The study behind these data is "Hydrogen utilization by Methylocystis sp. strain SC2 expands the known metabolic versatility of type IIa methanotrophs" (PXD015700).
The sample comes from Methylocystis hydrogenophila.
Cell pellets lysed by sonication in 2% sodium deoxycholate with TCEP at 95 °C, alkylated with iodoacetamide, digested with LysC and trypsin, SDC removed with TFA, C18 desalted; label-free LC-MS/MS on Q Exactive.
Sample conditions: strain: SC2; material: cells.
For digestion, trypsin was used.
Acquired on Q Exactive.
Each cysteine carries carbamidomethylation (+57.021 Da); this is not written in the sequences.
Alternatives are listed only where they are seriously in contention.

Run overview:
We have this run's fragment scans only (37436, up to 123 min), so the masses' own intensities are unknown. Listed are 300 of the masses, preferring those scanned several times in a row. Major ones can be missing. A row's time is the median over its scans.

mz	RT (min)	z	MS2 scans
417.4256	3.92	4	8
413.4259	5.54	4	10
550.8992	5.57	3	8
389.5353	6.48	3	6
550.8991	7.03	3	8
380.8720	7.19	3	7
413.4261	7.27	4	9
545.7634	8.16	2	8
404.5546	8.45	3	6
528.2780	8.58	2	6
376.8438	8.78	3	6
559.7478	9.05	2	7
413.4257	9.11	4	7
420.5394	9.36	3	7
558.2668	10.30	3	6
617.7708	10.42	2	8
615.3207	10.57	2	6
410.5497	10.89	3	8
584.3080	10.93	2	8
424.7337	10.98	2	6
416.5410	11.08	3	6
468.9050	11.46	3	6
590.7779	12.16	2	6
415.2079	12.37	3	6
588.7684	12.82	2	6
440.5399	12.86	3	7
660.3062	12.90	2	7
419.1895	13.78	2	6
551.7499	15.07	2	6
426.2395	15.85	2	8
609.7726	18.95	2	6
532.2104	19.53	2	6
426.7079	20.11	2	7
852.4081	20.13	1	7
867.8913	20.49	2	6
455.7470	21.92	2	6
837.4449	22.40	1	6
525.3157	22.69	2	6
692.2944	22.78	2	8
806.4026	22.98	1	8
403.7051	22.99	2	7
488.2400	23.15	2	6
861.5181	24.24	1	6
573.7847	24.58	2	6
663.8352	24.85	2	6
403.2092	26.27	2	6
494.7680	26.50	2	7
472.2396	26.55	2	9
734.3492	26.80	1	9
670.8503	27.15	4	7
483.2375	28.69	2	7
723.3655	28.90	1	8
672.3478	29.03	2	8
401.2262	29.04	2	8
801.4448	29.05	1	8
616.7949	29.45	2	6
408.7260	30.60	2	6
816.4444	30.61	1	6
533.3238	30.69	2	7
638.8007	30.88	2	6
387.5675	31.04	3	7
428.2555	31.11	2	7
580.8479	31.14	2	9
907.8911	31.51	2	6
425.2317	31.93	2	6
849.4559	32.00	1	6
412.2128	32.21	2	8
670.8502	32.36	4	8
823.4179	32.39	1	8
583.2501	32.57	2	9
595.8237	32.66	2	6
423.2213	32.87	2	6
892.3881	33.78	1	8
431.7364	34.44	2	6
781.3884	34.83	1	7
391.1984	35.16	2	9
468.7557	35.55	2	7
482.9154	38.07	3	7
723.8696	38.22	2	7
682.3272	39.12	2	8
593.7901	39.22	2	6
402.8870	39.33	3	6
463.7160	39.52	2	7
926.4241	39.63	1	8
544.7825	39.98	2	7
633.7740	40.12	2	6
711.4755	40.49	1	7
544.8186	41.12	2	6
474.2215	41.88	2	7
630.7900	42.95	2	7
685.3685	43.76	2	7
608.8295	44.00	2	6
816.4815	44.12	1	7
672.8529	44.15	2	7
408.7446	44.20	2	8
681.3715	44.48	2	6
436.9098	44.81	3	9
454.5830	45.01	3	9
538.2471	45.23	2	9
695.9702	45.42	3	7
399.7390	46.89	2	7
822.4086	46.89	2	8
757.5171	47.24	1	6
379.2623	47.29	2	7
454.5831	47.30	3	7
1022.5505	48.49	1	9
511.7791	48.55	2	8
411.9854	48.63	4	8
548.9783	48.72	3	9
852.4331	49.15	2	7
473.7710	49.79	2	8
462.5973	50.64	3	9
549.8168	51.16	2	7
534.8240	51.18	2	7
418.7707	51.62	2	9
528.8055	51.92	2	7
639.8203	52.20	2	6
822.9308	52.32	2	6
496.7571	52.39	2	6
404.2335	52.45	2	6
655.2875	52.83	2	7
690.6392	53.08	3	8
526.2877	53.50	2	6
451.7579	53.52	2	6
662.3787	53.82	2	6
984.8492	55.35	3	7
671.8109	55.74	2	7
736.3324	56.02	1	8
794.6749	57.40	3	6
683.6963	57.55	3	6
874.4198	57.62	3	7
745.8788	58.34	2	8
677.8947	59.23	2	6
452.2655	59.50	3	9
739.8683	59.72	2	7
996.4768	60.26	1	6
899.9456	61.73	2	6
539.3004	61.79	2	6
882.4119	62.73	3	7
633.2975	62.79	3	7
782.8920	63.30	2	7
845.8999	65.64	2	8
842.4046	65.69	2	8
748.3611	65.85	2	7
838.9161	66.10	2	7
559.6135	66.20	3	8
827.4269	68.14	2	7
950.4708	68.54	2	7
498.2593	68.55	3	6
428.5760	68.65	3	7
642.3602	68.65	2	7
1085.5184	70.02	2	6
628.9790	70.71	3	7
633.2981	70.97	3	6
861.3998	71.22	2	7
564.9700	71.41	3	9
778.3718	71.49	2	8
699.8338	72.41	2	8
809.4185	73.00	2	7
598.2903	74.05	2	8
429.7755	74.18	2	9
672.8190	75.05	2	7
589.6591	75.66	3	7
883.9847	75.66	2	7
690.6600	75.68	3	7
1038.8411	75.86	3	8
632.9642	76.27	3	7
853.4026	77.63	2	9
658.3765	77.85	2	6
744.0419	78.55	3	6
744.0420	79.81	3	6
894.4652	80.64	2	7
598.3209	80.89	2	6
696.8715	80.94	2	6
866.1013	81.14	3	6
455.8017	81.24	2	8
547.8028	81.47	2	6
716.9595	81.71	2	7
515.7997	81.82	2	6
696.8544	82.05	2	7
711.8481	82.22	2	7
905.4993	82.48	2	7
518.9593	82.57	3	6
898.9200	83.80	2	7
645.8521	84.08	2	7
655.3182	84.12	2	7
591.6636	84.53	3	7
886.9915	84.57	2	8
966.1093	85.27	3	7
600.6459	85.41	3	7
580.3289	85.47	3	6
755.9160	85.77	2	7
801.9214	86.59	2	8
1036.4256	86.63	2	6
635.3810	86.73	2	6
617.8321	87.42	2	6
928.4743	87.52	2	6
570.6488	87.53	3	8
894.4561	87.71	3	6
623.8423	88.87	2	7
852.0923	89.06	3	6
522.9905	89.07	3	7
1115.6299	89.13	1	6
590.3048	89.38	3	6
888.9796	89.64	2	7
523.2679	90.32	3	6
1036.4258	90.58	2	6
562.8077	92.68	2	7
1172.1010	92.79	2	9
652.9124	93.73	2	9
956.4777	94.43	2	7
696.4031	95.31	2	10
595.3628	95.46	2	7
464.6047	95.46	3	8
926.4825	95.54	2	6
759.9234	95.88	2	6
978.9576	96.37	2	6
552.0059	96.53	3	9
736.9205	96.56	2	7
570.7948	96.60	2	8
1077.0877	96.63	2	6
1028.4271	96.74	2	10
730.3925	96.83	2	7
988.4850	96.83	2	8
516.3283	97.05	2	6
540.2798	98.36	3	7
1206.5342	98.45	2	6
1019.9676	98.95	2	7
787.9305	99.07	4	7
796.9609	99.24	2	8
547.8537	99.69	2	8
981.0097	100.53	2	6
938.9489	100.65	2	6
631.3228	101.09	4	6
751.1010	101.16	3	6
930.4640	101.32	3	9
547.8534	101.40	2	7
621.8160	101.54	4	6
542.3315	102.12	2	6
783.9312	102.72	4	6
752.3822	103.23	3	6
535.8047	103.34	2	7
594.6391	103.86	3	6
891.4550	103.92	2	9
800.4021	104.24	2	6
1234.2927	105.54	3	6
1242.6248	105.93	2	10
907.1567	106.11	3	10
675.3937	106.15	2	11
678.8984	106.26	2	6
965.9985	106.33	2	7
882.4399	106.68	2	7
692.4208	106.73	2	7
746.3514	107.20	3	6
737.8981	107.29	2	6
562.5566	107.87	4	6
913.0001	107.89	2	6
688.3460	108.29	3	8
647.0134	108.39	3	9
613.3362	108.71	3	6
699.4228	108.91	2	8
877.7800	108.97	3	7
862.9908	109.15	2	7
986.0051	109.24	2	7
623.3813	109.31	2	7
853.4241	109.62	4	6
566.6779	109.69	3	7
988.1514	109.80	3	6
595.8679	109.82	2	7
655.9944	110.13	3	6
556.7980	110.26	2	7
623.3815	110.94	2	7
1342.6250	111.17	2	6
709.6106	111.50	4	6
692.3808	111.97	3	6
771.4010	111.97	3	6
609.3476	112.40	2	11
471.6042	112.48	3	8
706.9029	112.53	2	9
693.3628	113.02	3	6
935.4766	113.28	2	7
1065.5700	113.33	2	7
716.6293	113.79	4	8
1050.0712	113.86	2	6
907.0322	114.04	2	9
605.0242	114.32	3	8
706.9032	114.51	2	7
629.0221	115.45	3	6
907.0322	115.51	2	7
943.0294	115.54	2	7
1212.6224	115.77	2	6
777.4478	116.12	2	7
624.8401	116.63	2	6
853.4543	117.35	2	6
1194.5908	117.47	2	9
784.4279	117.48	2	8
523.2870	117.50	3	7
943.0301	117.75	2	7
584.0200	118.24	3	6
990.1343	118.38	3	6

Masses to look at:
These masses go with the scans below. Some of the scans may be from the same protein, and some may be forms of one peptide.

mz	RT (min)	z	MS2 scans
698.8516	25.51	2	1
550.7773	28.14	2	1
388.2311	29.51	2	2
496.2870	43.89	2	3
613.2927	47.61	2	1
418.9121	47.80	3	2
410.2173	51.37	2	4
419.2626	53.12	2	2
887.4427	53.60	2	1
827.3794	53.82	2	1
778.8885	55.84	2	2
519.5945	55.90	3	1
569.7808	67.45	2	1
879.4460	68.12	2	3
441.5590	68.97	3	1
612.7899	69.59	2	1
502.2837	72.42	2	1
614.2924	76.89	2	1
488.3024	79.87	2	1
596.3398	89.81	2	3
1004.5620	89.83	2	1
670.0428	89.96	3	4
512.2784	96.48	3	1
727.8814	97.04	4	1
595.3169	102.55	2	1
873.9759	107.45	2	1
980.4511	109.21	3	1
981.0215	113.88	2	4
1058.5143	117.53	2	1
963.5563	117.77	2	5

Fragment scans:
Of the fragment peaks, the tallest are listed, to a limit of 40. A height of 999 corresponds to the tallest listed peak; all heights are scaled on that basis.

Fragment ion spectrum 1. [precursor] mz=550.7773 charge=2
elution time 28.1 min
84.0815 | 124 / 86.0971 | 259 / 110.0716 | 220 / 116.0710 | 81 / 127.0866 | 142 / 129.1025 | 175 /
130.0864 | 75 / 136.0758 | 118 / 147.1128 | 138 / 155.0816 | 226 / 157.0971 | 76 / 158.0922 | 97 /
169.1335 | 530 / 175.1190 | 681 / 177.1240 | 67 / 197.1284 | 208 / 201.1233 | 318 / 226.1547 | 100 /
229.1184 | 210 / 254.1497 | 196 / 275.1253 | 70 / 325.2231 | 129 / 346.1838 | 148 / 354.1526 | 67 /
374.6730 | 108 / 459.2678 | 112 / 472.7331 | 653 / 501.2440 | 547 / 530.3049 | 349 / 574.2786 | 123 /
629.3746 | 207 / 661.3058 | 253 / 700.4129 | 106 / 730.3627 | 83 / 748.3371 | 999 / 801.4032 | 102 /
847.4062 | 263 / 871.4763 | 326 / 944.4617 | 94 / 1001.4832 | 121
Ranked matches:
  VGPVSSFHDR, 99%
Assigned peaks: 748.34: y6, 175.12: y1, 472.73: y8++, 501.24: y9++, 169.13: int PV-CO, 847.41: y7, 661.31: y5, 155.08: int GP, 110.07: H immonium, 197.13: int PV, 254.15: b3, 129.10: a2, 127.09: int GP-CO, 574.28: y4, 1001.48: y9, 374.67: y6++, 226.15: a3, 158.09: y1-NH3, 944.46: y8, 157.10: b2

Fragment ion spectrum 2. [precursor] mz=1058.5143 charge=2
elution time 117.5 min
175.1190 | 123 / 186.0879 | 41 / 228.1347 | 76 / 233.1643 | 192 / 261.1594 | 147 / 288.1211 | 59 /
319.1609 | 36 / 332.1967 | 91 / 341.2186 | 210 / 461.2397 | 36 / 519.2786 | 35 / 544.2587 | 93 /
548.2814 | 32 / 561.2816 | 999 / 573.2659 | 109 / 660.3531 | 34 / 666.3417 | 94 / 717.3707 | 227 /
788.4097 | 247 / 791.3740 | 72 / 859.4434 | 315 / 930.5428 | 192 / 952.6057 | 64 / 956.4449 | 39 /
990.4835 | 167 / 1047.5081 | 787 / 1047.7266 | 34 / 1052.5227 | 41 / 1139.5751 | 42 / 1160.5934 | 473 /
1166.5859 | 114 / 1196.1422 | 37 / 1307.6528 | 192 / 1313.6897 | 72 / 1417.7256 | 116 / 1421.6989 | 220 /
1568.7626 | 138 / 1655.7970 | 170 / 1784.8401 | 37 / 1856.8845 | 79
Ranked matches:
  FIAESFNFLGMAAGVPSAMR, 90%
Assigned peaks: 561.28: y5, 1047.51: y11, 1160.59: y12, 859.44: y9, 788.41: y8, 717.37: y7, 1421.70: y14, 233.16: a2, 1307.65: y13, 1655.80: y16, 990.48: y10, 261.16: b2, 1568.76: y15, 175.12: y1, 544.26: y5-NH3, 332.20: b3, 228.13: int AGV, 791.37: b7-H2O, 288.12: int AES, 1052.52: b9-NH3, 956.44: b8, 1784.84: y17, 461.24: b4, 660.35: y6

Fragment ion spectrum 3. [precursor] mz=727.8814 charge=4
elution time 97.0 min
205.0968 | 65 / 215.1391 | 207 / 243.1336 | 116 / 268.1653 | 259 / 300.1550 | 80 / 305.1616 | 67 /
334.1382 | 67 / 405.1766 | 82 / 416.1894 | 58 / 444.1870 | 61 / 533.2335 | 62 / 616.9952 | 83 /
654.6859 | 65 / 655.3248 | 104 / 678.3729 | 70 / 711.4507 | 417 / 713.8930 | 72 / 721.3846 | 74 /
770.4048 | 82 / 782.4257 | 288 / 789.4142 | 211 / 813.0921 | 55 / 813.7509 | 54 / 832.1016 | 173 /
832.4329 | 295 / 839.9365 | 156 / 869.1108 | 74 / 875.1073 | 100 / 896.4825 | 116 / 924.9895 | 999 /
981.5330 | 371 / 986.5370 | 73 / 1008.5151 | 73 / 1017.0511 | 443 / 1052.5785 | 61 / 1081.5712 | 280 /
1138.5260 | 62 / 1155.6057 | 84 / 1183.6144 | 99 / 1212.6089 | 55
Ranked matches:
  ATLEGAGFEAIGLDHFARPEDPLAVAAR[+14.0157], 65%
  ATLEGAGFEAIGLDHFARPED[+14.0157]PLAVAAR, 10%
Assigned peaks, taking the likeliest candidate: 924.99: y17++, 1017.05: y19++, 711.45: y7, 981.53: y18++, 832.43: y24+++ iso1, 782.43: y14++, 1081.57: y20++, 268.17: b3-H2O, 789.41: y22+++, 215.14: int TL, 832.10: y24+++, 839.94: y15++, 896.48: y16++, 243.13: int LE, 875.11: y25+++, 1183.61: y22++, 617.00: y17+++, 405.18: int AGFE, 770.40: y21+++, 300.16: int LEG, 721.38: y20+++, 713.89: y13++, 678.37: y19+++, 334.14: int GFE, 205.10: int GF, 654.69: y18+++, 1052.58: y10, 813.09: y23+++

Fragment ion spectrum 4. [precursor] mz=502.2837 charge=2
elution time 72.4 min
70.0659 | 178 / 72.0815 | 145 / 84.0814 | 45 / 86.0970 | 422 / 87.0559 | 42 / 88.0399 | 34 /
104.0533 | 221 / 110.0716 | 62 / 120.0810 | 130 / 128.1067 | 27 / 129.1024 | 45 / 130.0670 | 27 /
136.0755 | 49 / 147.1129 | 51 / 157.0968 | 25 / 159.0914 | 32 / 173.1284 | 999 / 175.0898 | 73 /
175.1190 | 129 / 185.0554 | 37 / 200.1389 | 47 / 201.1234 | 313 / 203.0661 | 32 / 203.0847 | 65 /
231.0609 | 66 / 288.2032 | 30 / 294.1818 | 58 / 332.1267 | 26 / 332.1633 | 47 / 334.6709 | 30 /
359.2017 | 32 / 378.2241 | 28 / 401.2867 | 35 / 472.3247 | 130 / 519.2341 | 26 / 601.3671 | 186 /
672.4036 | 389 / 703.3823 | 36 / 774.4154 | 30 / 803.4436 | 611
Ranked matches:
  SIMAEALLR, 99%
Assigned peaks: 173.13: a2, 803.44: y7, 86.10: L/I immonium, 672.40: y6, 201.12: b2, 104.05: M immonium, 601.37: y5, 472.32: y4, 175.12: y1, 175.09: int MA-CO, 203.08: int MA, 332.16: b3, 401.29: y3, 288.20: y2, 332.13: int MAE

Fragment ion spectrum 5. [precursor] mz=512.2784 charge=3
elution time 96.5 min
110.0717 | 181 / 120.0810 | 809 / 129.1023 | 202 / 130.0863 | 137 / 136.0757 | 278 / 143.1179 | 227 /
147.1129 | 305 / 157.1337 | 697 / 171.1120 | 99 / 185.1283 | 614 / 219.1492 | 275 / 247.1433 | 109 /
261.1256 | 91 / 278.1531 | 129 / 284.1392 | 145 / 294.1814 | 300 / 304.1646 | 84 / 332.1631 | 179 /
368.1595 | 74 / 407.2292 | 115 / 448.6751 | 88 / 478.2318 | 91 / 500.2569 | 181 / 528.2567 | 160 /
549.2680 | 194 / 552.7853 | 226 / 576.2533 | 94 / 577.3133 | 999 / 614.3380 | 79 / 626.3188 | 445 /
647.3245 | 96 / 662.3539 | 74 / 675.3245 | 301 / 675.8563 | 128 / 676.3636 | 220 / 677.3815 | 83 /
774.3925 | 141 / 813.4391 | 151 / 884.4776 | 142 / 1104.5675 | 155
Ranked matches:
  LAVFGYAHVPWFK, 99%
Assigned peaks: 577.31: y4, 120.08: F immonium, 157.13: a2, 185.13: b2, 626.32: y10++, 147.11: y1, 294.18: y2, 136.08: Y immonium, 219.15: int VF-CO, 143.12: int AV-CO, 552.79: y9++, 129.10: y1-H2O, 110.07: H immonium, 1104.57: y9, 813.44: y6, 284.14: int PW, 884.48: y7, 130.09: y1-NH3, 675.86: y11++, 247.14: int VF, 171.11: int AV, 304.16: int VFG, 368.16: int FGY

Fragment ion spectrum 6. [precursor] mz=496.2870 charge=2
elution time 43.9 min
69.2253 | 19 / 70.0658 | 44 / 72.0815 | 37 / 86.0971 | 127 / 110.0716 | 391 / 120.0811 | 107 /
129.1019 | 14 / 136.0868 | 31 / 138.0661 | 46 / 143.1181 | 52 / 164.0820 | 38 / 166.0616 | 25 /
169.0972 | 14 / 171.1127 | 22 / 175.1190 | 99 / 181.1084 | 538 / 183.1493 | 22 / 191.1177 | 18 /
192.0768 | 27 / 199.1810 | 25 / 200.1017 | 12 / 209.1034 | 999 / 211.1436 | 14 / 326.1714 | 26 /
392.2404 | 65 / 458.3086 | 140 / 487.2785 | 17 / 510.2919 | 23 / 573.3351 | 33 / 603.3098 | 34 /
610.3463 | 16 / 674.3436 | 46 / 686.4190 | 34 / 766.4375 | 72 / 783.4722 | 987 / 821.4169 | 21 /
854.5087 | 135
Ranked matches:
  HAPLDLAVR, 99%
Assigned peaks: 209.10: b2, 783.47: y7, 181.11: a2, 110.07: H immonium, 458.31: y4, 854.51: y8, 86.10: L/I immonium, 175.12: y1, 392.24: y7++, 143.12: int AV-CO, 70.07: P immonium, 72.08: V immonium, 686.42: y6, 573.34: y5, 326.17: int PLD, 510.29: int PLDLA, 183.15: int PL-CO, 171.11: int AV, 487.28: p-H2O++, 169.10: int AP, 211.14: int PL

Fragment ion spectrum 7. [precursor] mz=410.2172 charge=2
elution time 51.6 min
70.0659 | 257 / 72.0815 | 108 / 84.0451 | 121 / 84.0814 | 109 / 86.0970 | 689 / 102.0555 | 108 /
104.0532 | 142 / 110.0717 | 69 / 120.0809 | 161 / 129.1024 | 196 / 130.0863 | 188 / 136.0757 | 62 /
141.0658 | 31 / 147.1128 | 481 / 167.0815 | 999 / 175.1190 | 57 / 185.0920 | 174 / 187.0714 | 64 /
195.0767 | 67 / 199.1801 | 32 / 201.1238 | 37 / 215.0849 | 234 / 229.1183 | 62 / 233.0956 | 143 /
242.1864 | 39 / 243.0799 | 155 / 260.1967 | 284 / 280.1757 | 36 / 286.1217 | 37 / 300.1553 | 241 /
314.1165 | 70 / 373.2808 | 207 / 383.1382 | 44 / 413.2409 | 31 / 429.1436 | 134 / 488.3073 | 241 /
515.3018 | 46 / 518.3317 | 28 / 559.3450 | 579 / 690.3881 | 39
Ranked matches:
  EMADILK, 98%
Assigned peaks: 86.10: L/I immonium, 559.35: y5, 147.11: y1, 260.20: y2, 300.16: int ADI, 488.31: y4, 373.28: y3, 129.10: y1-H2O, 130.09: y1-NH3, 243.08: b2-H2O, 233.10: a2, 104.05: M immonium, 429.14: b4-H2O, 84.05: E-H2O immonium, 84.08: K-NH3 immonium, 102.06: a1, 314.12: b3-H2O, 187.07: int AD, 229.12: int DI, 690.39: y6, 242.19: y2-H2O, 201.12: int DI-CO, 280.18: y5++, 413.24: int ADIL

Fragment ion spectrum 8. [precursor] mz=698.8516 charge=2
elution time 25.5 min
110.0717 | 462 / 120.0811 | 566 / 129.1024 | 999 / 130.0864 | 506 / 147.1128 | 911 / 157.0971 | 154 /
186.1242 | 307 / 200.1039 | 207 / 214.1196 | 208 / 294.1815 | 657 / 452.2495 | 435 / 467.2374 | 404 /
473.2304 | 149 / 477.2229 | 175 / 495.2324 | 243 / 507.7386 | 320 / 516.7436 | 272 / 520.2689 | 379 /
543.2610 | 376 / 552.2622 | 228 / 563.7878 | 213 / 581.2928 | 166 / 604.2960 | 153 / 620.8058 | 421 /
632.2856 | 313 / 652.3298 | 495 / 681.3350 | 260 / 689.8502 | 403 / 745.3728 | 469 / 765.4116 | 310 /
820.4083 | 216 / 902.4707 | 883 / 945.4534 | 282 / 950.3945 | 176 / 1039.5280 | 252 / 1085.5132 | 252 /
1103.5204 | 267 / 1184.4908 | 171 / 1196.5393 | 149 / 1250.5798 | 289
Ranked matches:
  GVNSHHIAESAFK, 99%
Assigned peaks: 129.10: a2, 147.11: y1, 902.47: y8, 294.18: y2, 120.08: F immonium, 130.09: y1-NH3, 652.33: y6, 745.37: b7, 110.07: H immonium, 452.25: y4, 620.81: y11++, 467.24: a5, 689.85: p-H2O++, 520.27: y9++, 543.26: b11-H2O++, 507.74: b10-H2O++, 632.29: b6, 765.41: y7, 186.12: int VN-CO, 1250.58: b12, 945.45: b9, 516.74: b10++, 1103.52: b11, 1039.53: y9, 1085.51: b11-H2O, 495.23: b5, 552.26: b11++, 563.79: y10++, 214.12: int VN, 477.22: b5-H2O, 581.29: y5, 157.10: b2, 604.30: a6, 473.23: b9++

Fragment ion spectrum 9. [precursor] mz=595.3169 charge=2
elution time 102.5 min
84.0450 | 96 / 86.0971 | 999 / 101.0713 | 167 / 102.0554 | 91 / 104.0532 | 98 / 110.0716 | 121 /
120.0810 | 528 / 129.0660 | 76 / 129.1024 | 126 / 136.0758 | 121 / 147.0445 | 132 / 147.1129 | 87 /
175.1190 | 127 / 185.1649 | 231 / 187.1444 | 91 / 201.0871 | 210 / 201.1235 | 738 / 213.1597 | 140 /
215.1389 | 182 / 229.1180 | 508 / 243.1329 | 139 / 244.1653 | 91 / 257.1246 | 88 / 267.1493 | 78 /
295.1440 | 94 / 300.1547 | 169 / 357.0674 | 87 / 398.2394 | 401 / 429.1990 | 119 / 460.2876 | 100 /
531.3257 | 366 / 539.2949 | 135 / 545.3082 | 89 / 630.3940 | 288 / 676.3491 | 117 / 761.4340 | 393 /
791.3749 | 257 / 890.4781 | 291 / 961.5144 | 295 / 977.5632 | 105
Ranked matches:
  DLAEMVAATLR, 99%
Assigned peaks: 86.10: L/I immonium, 201.12: a2, 229.12: b2, 761.43: y7, 531.33: y5, 961.51: y9, 890.48: y8, 630.39: y6, 201.09: int AE, 215.14: int TL, 300.15: b3, 175.12: y1, 429.20: b4, 460.29: y4, 104.05: M immonium, 84.05: E-H2O immonium, 102.06: E immonium, 187.14: int TL-CO

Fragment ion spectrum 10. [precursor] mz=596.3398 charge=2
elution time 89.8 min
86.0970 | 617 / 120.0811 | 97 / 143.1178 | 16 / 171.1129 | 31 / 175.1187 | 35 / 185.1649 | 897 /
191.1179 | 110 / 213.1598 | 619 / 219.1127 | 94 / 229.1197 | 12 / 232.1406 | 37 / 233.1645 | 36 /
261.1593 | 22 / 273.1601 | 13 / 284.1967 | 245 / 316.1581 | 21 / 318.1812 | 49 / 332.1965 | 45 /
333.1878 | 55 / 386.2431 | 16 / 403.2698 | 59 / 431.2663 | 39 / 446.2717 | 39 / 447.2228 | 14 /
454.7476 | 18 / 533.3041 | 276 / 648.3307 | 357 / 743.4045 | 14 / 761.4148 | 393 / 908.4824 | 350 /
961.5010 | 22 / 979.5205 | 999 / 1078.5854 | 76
Ranked matches:
  IVAFLDSLTGR, 99%
Assigned peaks: 979.52: y9, 185.16: a2, 213.16: b2, 86.10: L/I immonium, 761.41: y7, 648.33: y6, 908.48: y8, 533.30: y5, 284.20: b3, 191.12: int AF-CO, 120.08: F immonium, 219.11: int AF, 1078.59: y10, 403.27: a4, 333.19: y3, 318.18: int VAF, 332.20: int AFL, 446.27: y4, 431.27: b4, 232.14: y2, 233.16: int FL-CO, 175.12: y1, 171.11: int VA, 961.50: y9-H2O, 261.16: int FL, 316.16: y3-NH3, 454.75: y8++, 143.12: int VA-CO, 447.22: int AFLD, 743.40: y7-H2O, 229.12: int LD

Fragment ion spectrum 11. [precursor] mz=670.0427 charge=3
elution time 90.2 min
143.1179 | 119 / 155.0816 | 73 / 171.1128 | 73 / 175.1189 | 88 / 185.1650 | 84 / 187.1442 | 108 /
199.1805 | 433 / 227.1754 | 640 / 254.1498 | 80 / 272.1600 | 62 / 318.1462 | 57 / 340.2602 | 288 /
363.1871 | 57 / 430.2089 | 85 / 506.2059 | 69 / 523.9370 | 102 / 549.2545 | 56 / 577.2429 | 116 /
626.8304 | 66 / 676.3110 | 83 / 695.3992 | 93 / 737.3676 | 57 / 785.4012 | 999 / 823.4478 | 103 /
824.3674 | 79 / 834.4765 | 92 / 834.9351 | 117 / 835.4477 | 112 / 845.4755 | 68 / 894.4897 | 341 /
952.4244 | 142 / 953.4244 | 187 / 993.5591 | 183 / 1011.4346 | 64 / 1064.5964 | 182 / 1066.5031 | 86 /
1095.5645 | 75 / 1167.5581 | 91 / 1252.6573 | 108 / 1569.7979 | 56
Ranked matches:
  IIIVPGYGMAVAQAQHALR, 99%
Assigned peaks: 785.40: y15++, 227.18: b2, 199.18: a2, 894.49: y8, 340.26: b3, 993.56: y9, 1064.60: y10, 143.12: int AV-CO, 834.94: y16++, 577.24: int PGYGMA, 1252.66: y12, 823.45: y7, 695.40: y6, 175.12: y1, 254.15: int VPG, 171.11: int AV, 155.08: int PG, 506.21: int PGYGM, 626.83: y12++, 318.15: int PGY, 1569.80: y15

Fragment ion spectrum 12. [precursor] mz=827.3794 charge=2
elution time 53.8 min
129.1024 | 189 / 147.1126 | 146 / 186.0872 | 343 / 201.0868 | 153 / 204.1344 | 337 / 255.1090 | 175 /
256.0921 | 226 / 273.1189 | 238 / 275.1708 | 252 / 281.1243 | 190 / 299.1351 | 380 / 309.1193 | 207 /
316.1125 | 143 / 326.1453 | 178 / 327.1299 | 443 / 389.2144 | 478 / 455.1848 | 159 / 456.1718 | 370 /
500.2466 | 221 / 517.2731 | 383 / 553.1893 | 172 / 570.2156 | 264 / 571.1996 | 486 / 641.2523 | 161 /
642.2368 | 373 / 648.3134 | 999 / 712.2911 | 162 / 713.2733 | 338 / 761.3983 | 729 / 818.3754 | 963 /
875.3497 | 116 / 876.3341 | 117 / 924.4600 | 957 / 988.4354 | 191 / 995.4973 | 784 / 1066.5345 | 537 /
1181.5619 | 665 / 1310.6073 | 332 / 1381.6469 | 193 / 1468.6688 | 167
Ranked matches:
  QGSAEDAAYIMQNAGK, 99%
Assigned peaks: 648.31: y6, 818.38: p-H2O++, 924.46: y8, 995.50: y9, 761.40: y7, 1181.56: y11, 1066.53: y10, 571.20: b6-NH3, 389.21: y4, 327.13: b4-NH3, 517.27: y5, 642.24: b7-NH3, 456.17: b5-NH3, 186.09: b2, 713.27: b8-NH3, 204.13: y2, 1310.61: y12, 570.22: b6-H2O, 275.17: y3, 273.12: b3, 256.09: b3-NH3, 500.25: y5-NH3, 1381.65: y13, 988.44: b10-H2O, 129.10: y1-H2O, 326.15: b4-H2O, 255.11: b3-H2O, 1468.67: y14, 712.29: b8-H2O, 641.25: b7-H2O, 455.18: b5-H2O, 201.09: int AE, 147.11: y1, 316.11: int AED, 876.33: b9-NH3, 875.35: b9-H2O

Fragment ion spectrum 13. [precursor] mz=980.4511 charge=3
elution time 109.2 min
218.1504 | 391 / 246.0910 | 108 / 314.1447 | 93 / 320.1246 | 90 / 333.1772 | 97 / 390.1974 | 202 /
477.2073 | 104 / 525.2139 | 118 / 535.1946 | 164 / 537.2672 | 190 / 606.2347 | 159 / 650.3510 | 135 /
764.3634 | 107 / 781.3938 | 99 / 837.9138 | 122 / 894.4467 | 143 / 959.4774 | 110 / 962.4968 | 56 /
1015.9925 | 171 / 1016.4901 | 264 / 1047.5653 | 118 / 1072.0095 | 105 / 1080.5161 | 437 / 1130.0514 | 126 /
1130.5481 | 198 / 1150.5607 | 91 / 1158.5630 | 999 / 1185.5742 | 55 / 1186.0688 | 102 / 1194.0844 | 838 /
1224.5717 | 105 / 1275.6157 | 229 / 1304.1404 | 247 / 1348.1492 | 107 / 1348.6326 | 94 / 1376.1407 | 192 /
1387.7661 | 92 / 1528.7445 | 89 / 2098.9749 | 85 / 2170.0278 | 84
Ranked matches:
  GMGSGYAGVENELFFRPNTMMLFGDAK, 99%
Assigned peaks: 1158.56: y20++, 1194.08: y21++, 1080.52: y18++, 218.15: y2, 1016.49: y17++ iso1, 1304.14: y23++, 1275.62: y22++, 390.20: y4, 1130.55: y19++ iso1, 1376.14: y25++, 537.27: y5, 1015.99: y17++, 535.19: b6-H2O, 606.23: b7-H2O, 894.45: y15++, 650.35: y6, 1130.05: y19++, 837.91: y14++, 246.09: b3, 764.36: y13++, 1072.01: y18-NH3++, 1224.57: y11, 1186.07: y21-NH3++ iso1, 781.39: y7, 333.18: y3, 320.12: int FGD, 1185.57: y21-NH3++

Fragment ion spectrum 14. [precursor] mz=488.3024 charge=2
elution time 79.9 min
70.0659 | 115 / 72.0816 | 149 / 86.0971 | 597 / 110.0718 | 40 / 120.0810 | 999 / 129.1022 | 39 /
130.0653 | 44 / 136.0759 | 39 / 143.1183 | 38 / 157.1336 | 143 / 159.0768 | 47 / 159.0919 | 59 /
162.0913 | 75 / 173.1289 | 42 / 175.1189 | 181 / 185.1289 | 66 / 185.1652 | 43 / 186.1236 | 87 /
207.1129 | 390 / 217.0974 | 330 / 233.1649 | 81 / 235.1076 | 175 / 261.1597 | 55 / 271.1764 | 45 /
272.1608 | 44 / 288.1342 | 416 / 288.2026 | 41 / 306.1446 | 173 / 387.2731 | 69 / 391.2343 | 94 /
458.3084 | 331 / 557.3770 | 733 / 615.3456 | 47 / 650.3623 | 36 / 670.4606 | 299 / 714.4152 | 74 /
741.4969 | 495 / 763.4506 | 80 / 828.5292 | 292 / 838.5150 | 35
Ranked matches:
  FSAIVAVLR, 99%
Assigned peaks: 120.08: F immonium, 557.38: y5, 86.10: L/I immonium, 741.50: y7, 288.13: b3-H2O, 207.11: a2, 458.31: y4, 217.10: b2-H2O, 670.46: y6, 828.53: y8, 175.12: y1, 235.11: b2, 306.14: b3, 72.08: V immonium, 157.13: int AI-CO, 387.27: y3, 185.13: int AI, 159.08: int SA, 271.18: y2-NH3, 272.16: int SAI, 288.20: y2

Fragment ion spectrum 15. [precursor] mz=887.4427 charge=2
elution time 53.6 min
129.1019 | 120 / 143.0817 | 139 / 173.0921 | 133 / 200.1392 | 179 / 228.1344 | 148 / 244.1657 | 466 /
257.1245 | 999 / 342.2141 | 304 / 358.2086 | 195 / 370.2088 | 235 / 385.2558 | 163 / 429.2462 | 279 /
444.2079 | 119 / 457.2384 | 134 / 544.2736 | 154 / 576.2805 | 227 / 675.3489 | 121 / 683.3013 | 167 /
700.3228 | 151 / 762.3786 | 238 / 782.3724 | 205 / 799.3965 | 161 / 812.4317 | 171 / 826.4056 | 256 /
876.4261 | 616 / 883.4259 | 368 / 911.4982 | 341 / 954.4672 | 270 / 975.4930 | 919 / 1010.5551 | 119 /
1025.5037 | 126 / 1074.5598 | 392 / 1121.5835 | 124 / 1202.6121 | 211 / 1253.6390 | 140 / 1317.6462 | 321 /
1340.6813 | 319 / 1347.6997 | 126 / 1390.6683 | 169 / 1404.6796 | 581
Ranked matches:
  AANLSDQVVNSVM[+15.9949]ANPK, 99%
Assigned peaks: 257.12: b3, 975.49: y9, 876.43: y8, 1404.68: y13, 244.17: y2, 1074.56: y10, 911.50: y9-CH4SO, 1317.65: y12, 1340.68: y13-CH4SO, 342.21: a4, 429.25: y4, 762.38: y7, 370.21: b4, 576.28: y5, 1202.61: y11, 782.37: b8-NH3, 358.21: y3, 200.14: int NL-CO, 812.43: y8-CH4SO, 683.30: b7-NH3, 799.40: b8, 700.32: b7, 228.13: int NL, 143.08: b2, 457.24: b5, 675.35: y6, 129.10: y1-H2O, 444.21: int LSDQ

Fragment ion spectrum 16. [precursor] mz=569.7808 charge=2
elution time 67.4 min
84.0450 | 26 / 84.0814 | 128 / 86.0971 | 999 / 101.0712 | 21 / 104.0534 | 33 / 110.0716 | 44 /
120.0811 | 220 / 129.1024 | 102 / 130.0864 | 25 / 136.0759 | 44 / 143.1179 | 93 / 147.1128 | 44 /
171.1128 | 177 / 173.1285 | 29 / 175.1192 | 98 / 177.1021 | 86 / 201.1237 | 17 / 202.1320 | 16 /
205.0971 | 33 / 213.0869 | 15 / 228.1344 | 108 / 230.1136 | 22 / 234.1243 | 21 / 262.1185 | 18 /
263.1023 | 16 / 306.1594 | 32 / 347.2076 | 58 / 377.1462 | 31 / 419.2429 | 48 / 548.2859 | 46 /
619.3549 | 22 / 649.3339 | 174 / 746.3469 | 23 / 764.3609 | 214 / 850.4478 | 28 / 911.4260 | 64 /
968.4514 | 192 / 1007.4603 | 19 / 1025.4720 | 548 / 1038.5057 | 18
Ranked matches:
  IGGFDTELMR, 99%
Assigned peaks: 86.10: L/I immonium, 1025.47: y9, 120.08: F immonium, 764.36: y6, 968.45: y8, 171.11: b2, 649.33: y5, 228.13: b3, 175.12: y1, 143.12: a2, 177.10: int GF-CO, 911.43: y7, 419.24: y3, 548.29: y4, 205.10: int GF, 104.05: M immonium, 306.16: y2, 377.15: int GGFD, 84.05: E-H2O immonium, 746.35: y6-H2O, 1007.46: y9-H2O, 262.12: int GGF, 263.10: int FD

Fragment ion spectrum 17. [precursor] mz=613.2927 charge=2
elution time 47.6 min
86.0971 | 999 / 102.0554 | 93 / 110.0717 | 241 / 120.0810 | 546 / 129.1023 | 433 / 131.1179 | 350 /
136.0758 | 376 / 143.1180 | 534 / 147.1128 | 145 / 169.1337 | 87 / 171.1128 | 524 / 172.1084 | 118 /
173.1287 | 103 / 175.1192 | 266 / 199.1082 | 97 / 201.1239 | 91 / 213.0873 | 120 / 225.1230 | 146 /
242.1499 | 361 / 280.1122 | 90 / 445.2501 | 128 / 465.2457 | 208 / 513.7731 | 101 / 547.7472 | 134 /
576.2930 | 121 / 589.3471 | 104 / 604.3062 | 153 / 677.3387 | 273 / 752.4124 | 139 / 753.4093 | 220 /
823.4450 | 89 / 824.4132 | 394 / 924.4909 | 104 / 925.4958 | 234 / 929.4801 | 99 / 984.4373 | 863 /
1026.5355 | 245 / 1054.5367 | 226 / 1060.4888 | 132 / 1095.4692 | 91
Ranked matches:
  LQCFTMAQAR, 99%
Assigned peaks: 86.10: L/I immonium, 984.44: y8, 120.08: F immonium, 824.41: y7, 242.15: b2, 677.34: y6, 175.12: y1, 225.12: b2-NH3, 547.75: y9-H2O++, 445.25: y4, 576.29: y5, 1095.47: y9-NH3

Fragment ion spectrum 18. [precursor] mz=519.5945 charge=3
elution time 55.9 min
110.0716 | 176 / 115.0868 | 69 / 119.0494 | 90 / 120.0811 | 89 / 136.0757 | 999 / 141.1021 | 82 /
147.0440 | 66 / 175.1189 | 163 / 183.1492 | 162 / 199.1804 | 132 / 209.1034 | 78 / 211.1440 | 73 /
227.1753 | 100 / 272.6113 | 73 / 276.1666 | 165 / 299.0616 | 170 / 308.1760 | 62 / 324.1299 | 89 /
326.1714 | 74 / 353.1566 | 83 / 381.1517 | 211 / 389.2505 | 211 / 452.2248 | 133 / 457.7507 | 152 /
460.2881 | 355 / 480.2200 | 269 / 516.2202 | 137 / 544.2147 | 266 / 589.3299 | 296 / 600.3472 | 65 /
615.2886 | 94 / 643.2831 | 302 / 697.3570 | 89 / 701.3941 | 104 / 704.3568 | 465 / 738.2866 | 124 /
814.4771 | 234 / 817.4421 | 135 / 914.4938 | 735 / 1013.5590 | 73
Ranked matches:
  YGDAHVPLDEALTR, 99%
Assigned peaks: 136.08: Y immonium, 914.49: y8, 704.36: y6, 460.29: y4, 643.28: b6, 589.33: y5, 544.21: b5, 381.15: int GDAH, 389.25: y3, 110.07: H immonium, 276.17: y2, 175.12: y1, 183.15: int PL-CO, 457.75: y8++, 516.22: a5, 817.44: y7, 615.29: a6, 324.13: int DAH, 697.36: y13++, 209.10: int AH, 326.17: int PLD, 272.61: b5++, 211.14: int PL, 1013.56: y9

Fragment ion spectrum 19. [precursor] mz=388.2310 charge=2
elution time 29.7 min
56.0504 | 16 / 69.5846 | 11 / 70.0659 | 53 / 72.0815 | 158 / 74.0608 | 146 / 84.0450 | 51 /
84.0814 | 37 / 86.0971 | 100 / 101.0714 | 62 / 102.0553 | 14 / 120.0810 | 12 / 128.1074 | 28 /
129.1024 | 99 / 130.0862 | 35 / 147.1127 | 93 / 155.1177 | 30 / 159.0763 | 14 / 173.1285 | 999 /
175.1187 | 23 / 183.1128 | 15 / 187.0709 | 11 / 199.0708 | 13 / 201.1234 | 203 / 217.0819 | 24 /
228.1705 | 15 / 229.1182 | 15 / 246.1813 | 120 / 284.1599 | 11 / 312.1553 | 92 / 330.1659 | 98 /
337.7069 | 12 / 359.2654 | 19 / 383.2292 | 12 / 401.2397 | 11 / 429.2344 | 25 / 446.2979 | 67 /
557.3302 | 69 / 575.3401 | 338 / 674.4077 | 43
Ranked matches:
  TVESIVK, 99%
Assigned peaks: 173.13: a2, 575.34: y5, 201.12: b2, 72.08: V immonium, 74.06: a1, 246.18: y2, 86.10: L/I immonium, 129.10: y1-H2O, 330.17: b3, 147.11: y1, 312.16: b3-H2O, 557.33: y5-H2O, 446.30: y4, 84.05: E-H2O immonium, 674.41: y6, 84.08: K-NH3 immonium, 130.09: y1-NH3, 429.23: int VESI, 217.08: int ES, 359.27: y3, 183.11: b2-H2O, 228.17: y2-H2O, 229.12: int VE, 102.06: E immonium, 199.07: int ES-H2O, 337.71: y6++

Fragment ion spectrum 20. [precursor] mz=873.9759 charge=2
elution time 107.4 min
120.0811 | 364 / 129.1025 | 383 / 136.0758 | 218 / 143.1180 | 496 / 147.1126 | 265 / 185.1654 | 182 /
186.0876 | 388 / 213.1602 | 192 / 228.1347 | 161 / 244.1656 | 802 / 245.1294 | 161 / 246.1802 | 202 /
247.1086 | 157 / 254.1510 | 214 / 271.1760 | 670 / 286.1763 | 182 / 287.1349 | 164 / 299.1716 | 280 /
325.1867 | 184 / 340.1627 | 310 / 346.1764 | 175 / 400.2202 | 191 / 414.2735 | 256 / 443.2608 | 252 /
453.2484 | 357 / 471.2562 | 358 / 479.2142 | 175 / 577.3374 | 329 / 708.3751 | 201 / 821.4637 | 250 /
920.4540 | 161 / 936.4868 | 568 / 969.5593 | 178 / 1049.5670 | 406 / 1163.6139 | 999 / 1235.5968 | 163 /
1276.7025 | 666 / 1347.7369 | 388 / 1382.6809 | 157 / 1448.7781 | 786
Ranked matches:
  GAGITAINLDLMYGLPK, 99%
Assigned peaks: 1163.61: y10, 244.17: y2, 1448.78: y13, 271.18: a4, 1276.70: y11, 936.49: y8, 1049.57: y9, 186.09: b3, 1347.74: y12, 129.10: y1-H2O, 471.26: b6, 453.25: b6-H2O, 577.34: y5, 299.17: b4, 147.11: y1, 414.27: y4, 443.26: a6, 821.46: y7, 136.08: Y immonium, 708.38: y6, 400.22: b5, 286.18: int ITA, 228.13: int IN

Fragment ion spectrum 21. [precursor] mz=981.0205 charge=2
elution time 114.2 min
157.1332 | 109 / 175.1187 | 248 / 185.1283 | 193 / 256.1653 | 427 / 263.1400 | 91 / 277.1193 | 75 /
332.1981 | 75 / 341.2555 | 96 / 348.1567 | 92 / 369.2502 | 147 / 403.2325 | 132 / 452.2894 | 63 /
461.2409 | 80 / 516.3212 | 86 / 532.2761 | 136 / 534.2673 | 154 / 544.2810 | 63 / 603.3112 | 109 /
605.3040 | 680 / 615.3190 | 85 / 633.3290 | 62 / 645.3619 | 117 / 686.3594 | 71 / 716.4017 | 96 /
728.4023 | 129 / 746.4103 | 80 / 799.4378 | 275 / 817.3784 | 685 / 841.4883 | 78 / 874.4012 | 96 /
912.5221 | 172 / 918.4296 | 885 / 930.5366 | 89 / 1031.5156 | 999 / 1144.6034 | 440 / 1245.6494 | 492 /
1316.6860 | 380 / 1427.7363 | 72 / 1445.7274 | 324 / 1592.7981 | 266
Ranked matches:
  AIALFEATLITPDAPFDR, 99%
Assigned peaks: 1031.52: y9, 918.43: y8, 817.38: y7, 605.30: y5, 1245.65: y11, 1144.60: y10, 256.17: b3, 1316.69: y12, 1445.73: y13, 799.44: b8-H2O, 1592.80: y14, 175.12: y1, 185.13: b2, 912.52: b9-H2O, 534.27: y4, 369.25: b4, 645.36: b6, 157.13: a2, 341.26: a4, 716.40: b7, 348.16: int FEA, 930.54: b9, 516.32: b5, 461.24: int ALFE, 277.12: int FE, 332.20: int ALF

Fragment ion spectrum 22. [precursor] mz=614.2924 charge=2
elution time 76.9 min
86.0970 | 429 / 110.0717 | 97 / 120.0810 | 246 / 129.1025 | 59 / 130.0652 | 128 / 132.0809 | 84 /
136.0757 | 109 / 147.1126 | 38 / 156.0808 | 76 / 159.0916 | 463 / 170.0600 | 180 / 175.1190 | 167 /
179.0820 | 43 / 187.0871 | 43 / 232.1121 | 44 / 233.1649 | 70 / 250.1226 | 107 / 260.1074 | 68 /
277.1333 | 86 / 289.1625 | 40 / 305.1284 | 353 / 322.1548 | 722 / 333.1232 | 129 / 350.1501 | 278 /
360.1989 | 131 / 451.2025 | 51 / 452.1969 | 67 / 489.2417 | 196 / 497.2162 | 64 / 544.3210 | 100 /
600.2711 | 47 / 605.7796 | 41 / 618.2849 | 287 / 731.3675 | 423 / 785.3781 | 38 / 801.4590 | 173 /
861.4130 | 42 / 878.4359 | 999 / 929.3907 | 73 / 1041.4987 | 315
Ranked matches:
  WYFLEEANR, 99%
Assigned peaks: 878.44: y7, 322.15: a2, 159.09: W immonium, 86.10: L/I immonium, 731.37: y6, 1041.50: y8, 618.28: y5, 350.15: b2, 120.08: F immonium, 489.24: y4, 175.12: y1, 360.20: y3, 136.08: Y immonium, 497.22: b3, 600.27: y5-H2O, 861.41: y7-NH3, 605.78: p-NH3++, 289.16: y2

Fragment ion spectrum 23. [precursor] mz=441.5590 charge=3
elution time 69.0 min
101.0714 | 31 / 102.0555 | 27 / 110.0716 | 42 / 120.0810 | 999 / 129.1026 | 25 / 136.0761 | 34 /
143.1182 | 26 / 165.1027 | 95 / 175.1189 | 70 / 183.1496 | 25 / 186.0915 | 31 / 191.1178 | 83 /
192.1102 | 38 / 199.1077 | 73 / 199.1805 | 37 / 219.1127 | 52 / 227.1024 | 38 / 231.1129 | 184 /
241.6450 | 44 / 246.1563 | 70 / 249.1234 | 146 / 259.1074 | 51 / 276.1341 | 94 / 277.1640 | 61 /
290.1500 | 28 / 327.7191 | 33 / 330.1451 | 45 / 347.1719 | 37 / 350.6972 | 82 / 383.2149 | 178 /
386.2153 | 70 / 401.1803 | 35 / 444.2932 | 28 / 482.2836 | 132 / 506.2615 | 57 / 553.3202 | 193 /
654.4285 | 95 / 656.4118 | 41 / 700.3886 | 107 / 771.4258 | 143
Ranked matches:
  EFFQAFAVHAR, 99%
Assigned peaks: 120.08: F immonium, 553.32: y5, 383.21: y3, 249.12: a2, 771.43: y7, 482.28: y4, 700.39: y6, 276.13: int FQ, 191.12: int AF-CO, 350.70: y6++, 175.12: y1, 246.16: y2, 386.22: y7++, 277.16: y5++, 219.11: int AF, 259.11: b2-H2O, 241.65: y4++, 110.07: H immonium, 192.11: y3++, 347.17: int FQA, 101.07: Q immonium, 290.15: int AFA, 102.06: a1

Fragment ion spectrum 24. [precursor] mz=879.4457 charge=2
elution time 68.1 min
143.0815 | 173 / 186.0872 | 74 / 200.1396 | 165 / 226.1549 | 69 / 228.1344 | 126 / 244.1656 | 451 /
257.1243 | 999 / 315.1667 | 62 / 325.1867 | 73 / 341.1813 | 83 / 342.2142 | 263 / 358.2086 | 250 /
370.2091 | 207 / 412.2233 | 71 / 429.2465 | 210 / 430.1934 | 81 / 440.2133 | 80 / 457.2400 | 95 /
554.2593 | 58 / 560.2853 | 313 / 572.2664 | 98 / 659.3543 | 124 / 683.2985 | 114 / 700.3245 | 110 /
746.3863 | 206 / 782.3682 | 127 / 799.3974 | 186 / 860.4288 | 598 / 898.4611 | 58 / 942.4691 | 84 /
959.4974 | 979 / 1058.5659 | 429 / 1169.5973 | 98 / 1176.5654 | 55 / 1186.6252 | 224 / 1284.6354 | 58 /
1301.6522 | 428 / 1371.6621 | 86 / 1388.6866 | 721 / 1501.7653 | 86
Compared with scan 15, this peptide measures about 15.99 Da lighter. The peaks in common include scan 15's b3, b4, b5, b7, b8, y2, y3 and y4. Moved by the same mass: that scan's y5 to 560.29, y6 to 659.35, y7 to 746.39, y8 to 860.43, y9 to 959.50.
Ranked matches:
  AANLSDQVVNSVMANPK, 99%
Assigned peaks: 257.12: b3, 959.50: y9, 1388.69: y13, 860.43: y8, 244.17: y2, 1058.57: y10, 1301.65: y12, 560.29: y5, 342.21: a4, 358.21: y3, 1186.63: y11, 429.25: y4, 370.21: b4, 746.39: y7, 799.40: b8, 143.08: b2, 200.14: int NL-CO, 782.37: b8-NH3, 228.13: int NL, 659.35: y6, 683.30: b7-NH3, 700.32: b7, 1169.60: y11-NH3, 572.27: b6, 457.24: b5, 1501.77: y14, 1371.66: y13-NH3, 942.47: y9-NH3, 341.18: y3-NH3, 430.19: int NLSD, 440.21: b5-NH3, 186.09: int AN, 412.22: y4-NH3, 226.15: y2-H2O, 315.17: int NLS, 1284.64: y12-NH3, 898.46: b9, 554.26: b6-H2O

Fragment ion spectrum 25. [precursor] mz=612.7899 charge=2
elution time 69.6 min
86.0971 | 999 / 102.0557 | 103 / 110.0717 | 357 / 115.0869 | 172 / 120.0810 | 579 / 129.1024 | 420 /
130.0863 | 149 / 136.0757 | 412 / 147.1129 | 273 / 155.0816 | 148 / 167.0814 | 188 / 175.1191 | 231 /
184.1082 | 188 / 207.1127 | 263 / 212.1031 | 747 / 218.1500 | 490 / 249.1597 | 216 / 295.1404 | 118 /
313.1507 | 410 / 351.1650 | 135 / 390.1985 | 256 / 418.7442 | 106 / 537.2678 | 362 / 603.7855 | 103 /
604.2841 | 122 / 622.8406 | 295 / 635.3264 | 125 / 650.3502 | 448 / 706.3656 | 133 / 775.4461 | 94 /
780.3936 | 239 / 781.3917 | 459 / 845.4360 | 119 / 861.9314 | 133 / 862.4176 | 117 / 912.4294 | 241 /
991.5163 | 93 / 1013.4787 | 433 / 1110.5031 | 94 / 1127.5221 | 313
Relative to scan 13, this peptide measures about 1714.77 Da lighter. Shared peaks include scan 13's y2, y4, y5, y6 and y7.
Ranked matches:
  PNTMMLFGDAK, 99%
Assigned peaks: 86.10: L/I immonium, 212.10: b2, 120.08: F immonium, 218.15: y2, 781.39: y7, 650.35: y6, 1013.48: y9, 129.10: y1-H2O, 313.15: b3, 537.27: y5, 1127.52: y10, 147.11: y1, 390.20: y4, 912.43: y8, 184.11: a2, 130.09: y1-NH3, 604.28: p-NH3++, 295.14: b3-H2O, 603.79: p-H2O++, 1110.50: y10-NH3

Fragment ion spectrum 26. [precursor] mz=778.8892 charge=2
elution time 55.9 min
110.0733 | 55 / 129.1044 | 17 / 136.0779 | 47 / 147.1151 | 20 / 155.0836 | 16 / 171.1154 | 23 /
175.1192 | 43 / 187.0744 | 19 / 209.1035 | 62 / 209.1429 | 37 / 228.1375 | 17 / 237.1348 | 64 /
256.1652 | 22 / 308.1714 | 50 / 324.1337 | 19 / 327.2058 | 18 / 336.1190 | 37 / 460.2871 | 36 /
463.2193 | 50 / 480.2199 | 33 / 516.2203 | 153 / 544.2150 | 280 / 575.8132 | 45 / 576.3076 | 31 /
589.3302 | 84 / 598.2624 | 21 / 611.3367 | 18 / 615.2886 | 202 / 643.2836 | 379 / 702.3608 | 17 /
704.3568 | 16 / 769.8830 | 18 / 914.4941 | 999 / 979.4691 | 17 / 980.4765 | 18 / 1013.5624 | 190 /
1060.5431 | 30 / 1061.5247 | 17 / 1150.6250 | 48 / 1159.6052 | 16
The same neutral mass as scan 18, at another charge and at about the same time. The peaks in common include scan 18's b5, b6, y1, y4, y5, y6, y8 and y9.
Ranked matches:
  YGDAHVPLDEALTR, 99%
Assigned peaks: 914.49: y8, 643.28: b6, 544.22: b5, 615.29: a6, 1013.56: y9, 516.22: a5, 589.33: y5, 237.13: int HV, 209.10: int AH, 110.07: H immonium, 308.17: int AHV, 1150.63: y10, 136.08: Y immonium, 575.81: y10++, 175.12: y1, 336.12: b3, 460.29: y4, 769.88: p-H2O++, 611.34: y11++, 704.36: y6

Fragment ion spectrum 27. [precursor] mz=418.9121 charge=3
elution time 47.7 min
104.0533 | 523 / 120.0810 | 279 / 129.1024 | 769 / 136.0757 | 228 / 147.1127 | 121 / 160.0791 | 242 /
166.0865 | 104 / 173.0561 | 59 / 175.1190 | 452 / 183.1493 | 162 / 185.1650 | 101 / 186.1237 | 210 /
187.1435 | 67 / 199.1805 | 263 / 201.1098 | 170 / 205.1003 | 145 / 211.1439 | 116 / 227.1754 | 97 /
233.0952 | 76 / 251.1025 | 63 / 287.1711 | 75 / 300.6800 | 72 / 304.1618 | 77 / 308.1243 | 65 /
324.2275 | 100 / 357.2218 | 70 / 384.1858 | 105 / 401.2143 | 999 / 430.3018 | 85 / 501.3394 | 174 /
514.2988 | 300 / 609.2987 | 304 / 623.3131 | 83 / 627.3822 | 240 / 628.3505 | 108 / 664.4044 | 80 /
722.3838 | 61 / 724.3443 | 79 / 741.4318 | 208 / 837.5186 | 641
Ranked matches:
  MTGKPILLPER, 99%
Assigned peaks: 401.21: y3, 837.52: y7, 104.05: M immonium, 175.12: y1, 514.30: y4, 199.18: int IL-CO, 627.38: y5, 186.12: int GK, 741.43: b7, 201.11: y3++, 183.15: int PI-CO, 205.10: a2, 211.14: int PI, 628.35: b6, 384.19: y3-NH3, 324.23: int PIL, 227.18: int IL, 304.16: y2, 233.10: b2, 287.17: int TGK

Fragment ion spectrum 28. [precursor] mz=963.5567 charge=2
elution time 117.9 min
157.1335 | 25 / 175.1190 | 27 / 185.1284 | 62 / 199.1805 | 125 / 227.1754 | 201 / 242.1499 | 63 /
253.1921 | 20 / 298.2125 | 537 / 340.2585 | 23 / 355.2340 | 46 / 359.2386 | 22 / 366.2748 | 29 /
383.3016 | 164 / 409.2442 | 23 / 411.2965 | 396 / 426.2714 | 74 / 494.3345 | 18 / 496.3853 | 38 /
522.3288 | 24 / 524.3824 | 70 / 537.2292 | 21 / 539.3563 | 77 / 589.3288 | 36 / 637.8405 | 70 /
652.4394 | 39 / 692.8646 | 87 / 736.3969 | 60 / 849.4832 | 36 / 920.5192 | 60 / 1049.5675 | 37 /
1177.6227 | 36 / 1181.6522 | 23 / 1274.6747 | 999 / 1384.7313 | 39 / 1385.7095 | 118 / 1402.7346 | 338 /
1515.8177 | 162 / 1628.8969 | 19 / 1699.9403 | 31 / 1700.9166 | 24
Ranked matches: unidentified

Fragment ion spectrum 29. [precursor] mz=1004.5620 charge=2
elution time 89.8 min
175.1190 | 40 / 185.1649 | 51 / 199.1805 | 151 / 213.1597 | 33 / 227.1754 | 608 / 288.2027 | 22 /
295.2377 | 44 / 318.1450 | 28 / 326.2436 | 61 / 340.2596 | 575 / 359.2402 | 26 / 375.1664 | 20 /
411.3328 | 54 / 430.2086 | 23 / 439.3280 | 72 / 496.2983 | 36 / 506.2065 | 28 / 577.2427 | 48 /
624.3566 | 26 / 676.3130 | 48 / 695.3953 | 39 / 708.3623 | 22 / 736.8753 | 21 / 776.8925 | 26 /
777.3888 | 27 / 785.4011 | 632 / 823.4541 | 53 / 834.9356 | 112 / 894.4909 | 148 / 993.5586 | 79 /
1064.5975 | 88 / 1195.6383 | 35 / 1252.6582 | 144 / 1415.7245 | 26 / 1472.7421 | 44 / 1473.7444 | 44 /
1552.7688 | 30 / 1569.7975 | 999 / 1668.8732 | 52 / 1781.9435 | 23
The same neutral mass as scan 11, at another charge and at about the same time. Shared peaks include that scan's y7, y8, y9, y10, y12, y15, y15++ and y16++.
Ranked matches:
  IIIVPGYGMAVAQAQHALR, 99%
Assigned peaks: 1569.80: y15, 785.40: y15++, 227.18: b2, 340.26: b3, 199.18: a2, 894.49: y8, 1252.66: y12, 834.94: y16++, 1064.60: y10, 993.56: y9, 439.33: b4, 326.24: int IIV, 411.33: a4, 823.45: y7, 1668.87: y16, 185.16: int IV-CO, 577.24: int PGYGMA, 1473.74: y14 iso1, 1472.74: y14, 175.12: y1, 695.40: y6, 496.30: y4, 1195.64: y11, 213.16: int IV, 1552.77: y15-NH3, 318.15: int PGY, 506.21: int PGYGM, 777.39: y15-NH3++ iso1, 1415.72: y13, 359.24: y3, 624.36: y5, 776.89: y15-NH3++, 1781.94: y17, 288.20: y2, 708.36: y13++, 736.88: y14++, 375.17: int PGYG

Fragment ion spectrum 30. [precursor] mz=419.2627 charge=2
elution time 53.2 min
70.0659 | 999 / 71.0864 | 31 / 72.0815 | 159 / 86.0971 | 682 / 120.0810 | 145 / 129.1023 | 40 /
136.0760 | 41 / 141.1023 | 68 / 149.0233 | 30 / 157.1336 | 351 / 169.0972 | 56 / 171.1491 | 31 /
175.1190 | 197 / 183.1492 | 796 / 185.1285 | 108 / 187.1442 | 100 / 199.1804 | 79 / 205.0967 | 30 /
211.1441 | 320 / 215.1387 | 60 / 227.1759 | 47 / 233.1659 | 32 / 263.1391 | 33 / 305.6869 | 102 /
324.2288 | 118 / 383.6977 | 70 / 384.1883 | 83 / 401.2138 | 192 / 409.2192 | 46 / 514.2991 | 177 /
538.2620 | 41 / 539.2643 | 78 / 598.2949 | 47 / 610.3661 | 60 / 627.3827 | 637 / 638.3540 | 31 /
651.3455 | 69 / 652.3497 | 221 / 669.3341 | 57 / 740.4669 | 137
Against scan 27, this peptide measures about 417.20 Da lighter. Shared peaks include scan 27's y1, y3, y4 and y5. Moved by the same mass: that scan's b6 to 211.14 (b2 here), b7 to 324.23 (b3 here).
Ranked matches:
  PILLPER, 98%
Assigned peaks: 70.07: P immonium, 183.15: a2, 86.10: L/I immonium, 627.38: y5, 211.14: b2, 175.12: y1, 401.21: y3, 514.30: y4, 740.47: y6, 324.23: b3, 384.19: y3-NH3, 199.18: int IL-CO, 227.18: int IL

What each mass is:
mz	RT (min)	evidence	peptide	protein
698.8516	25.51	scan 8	GVNSHHIAESAFK	hisB
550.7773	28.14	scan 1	VGPVSSFHDR	triacylglycerol lipase (A0A3G8M387)
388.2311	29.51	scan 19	TVESIVK	NAD(P) transhydrogenase subunit beta (A0ABX6EJF4)
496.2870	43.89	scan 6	HAPLDLAVR	hisB
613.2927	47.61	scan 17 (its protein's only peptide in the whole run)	LQCFTMAQAR	PepSY domain-containing protein (A0ABX6EFV7) (rests on one peptide)
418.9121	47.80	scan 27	MTGKPILLPER	NAD(P) transhydrogenase subunit beta (A0ABX6EJF4)
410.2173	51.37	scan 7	EMADILK	NAD(P) transhydrogenase subunit beta (A0ABX6EJF4)
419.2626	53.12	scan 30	PILLPER	NAD(P) transhydrogenase subunit beta (A0ABX6EJF4)
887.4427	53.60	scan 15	AANLSDQVVNSVM[+15.9949]ANPK	Cytochrome C peroxidase (A0A3G8M7I3)
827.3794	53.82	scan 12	QGSAEDAAYIMQNAGK	NAD(P) transhydrogenase subunit beta (A0ABX6EJF4)
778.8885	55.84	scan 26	YGDAHVPLDEALTR	hisB
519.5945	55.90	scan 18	YGDAHVPLDEALTR	hisB
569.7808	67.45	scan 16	IGGFDTELMR	hisB
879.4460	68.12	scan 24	AANLSDQVVNSVMANPK	Cytochrome C peroxidase (A0A3G8M7I3)
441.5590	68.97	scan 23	EFFQAFAVHAR	hisB
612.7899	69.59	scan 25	PNTMMLFGDAK	NAD(P) transhydrogenase subunit beta (A0ABX6EJF4)
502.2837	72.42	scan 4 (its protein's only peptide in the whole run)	SIMAEALLR	Arsenate reductase ArsC (A0A3G8M5Z4) (rests on one peptide)
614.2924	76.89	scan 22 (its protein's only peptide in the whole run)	WYFLEEANR	YchJ family protein (A0ABX6EFI1) (rests on one peptide)
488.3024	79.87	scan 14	FSAIVAVLR	hemN
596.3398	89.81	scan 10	IVAFLDSLTGR	Cytochrome C peroxidase (A0A3G8M7I3)
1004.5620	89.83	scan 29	IIIVPGYGMAVAQAQHALR	NAD(P) transhydrogenase subunit beta (A0ABX6EJF4)
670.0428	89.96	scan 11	IIIVPGYGMAVAQAQHALR	NAD(P) transhydrogenase subunit beta (A0ABX6EJF4)
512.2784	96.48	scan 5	LAVFGYAHVPWFK	hemN
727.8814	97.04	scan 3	ATLEGAGFEAIGLDHFARPEDPLAVAAR[+14.0157] (uncertain)	hemN, if the peptide is right
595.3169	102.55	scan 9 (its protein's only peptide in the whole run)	DLAEMVAATLR	EAL domain-containing protein (A0A3G8M2M6) (rests on one peptide)
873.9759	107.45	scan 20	GAGITAINLDLMYGLPK	hemN
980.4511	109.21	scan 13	GMGSGYAGVENELFFRPNTMMLFGDAK	NAD(P) transhydrogenase subunit beta (A0ABX6EJF4)
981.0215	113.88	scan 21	AIALFEATLITPDAPFDR	Cytochrome C peroxidase (A0A3G8M7I3)
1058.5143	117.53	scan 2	FIAESFNFLGMAAGVPSAMR	triacylglycerol lipase (A0A3G8M387)
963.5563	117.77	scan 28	not assigned	-

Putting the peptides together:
- Scans 1 and 2: 2 peptides of triacylglycerol lipase (EHO51_06670, A0A3G8M387, Methylocystis rosea). These scans cover residues 45-54 and 168-187 of its 396 residues.
- Scans 5, 14 and 20: 3 peptides of Coproporphyrinogen-III oxidase (hemN, A0ABX6EEJ7, Methylocystis rosea). These scans cover residues 117-125, 194-210 and 231-243 of its 448 residues. Scan 3 may belong here too.
- Scans 6, 8, 16, 18, 23 and 26: 5 peptides of Imidazoleglycerol-phosphate dehydratase (hisB, A0ABX6EJQ3, Methylocystis rosea). These scans cover residues 46-54, 91-104, 126-146 and 156-168 of its 198 residues.
- Scans 7, 11, 12, 13, 19, 25, 27, 29 and 30: 8 peptides of NAD(P) transhydrogenase subunit beta (F7D13_11045, A0ABX6EJF4, Methylocystis rosea). These scans cover residues 155-165, 294-335, 427-453 and 455-461 of its 465 residues.
- Scans 10, 15, 21 and 24: 3 peptides of Cytochrome C peroxidase (EHO51_15045, A0A3G8M7I3, Methylocystis rosea). These scans cover residues 119-135, 192-209 and 329-339 of its 357 residues.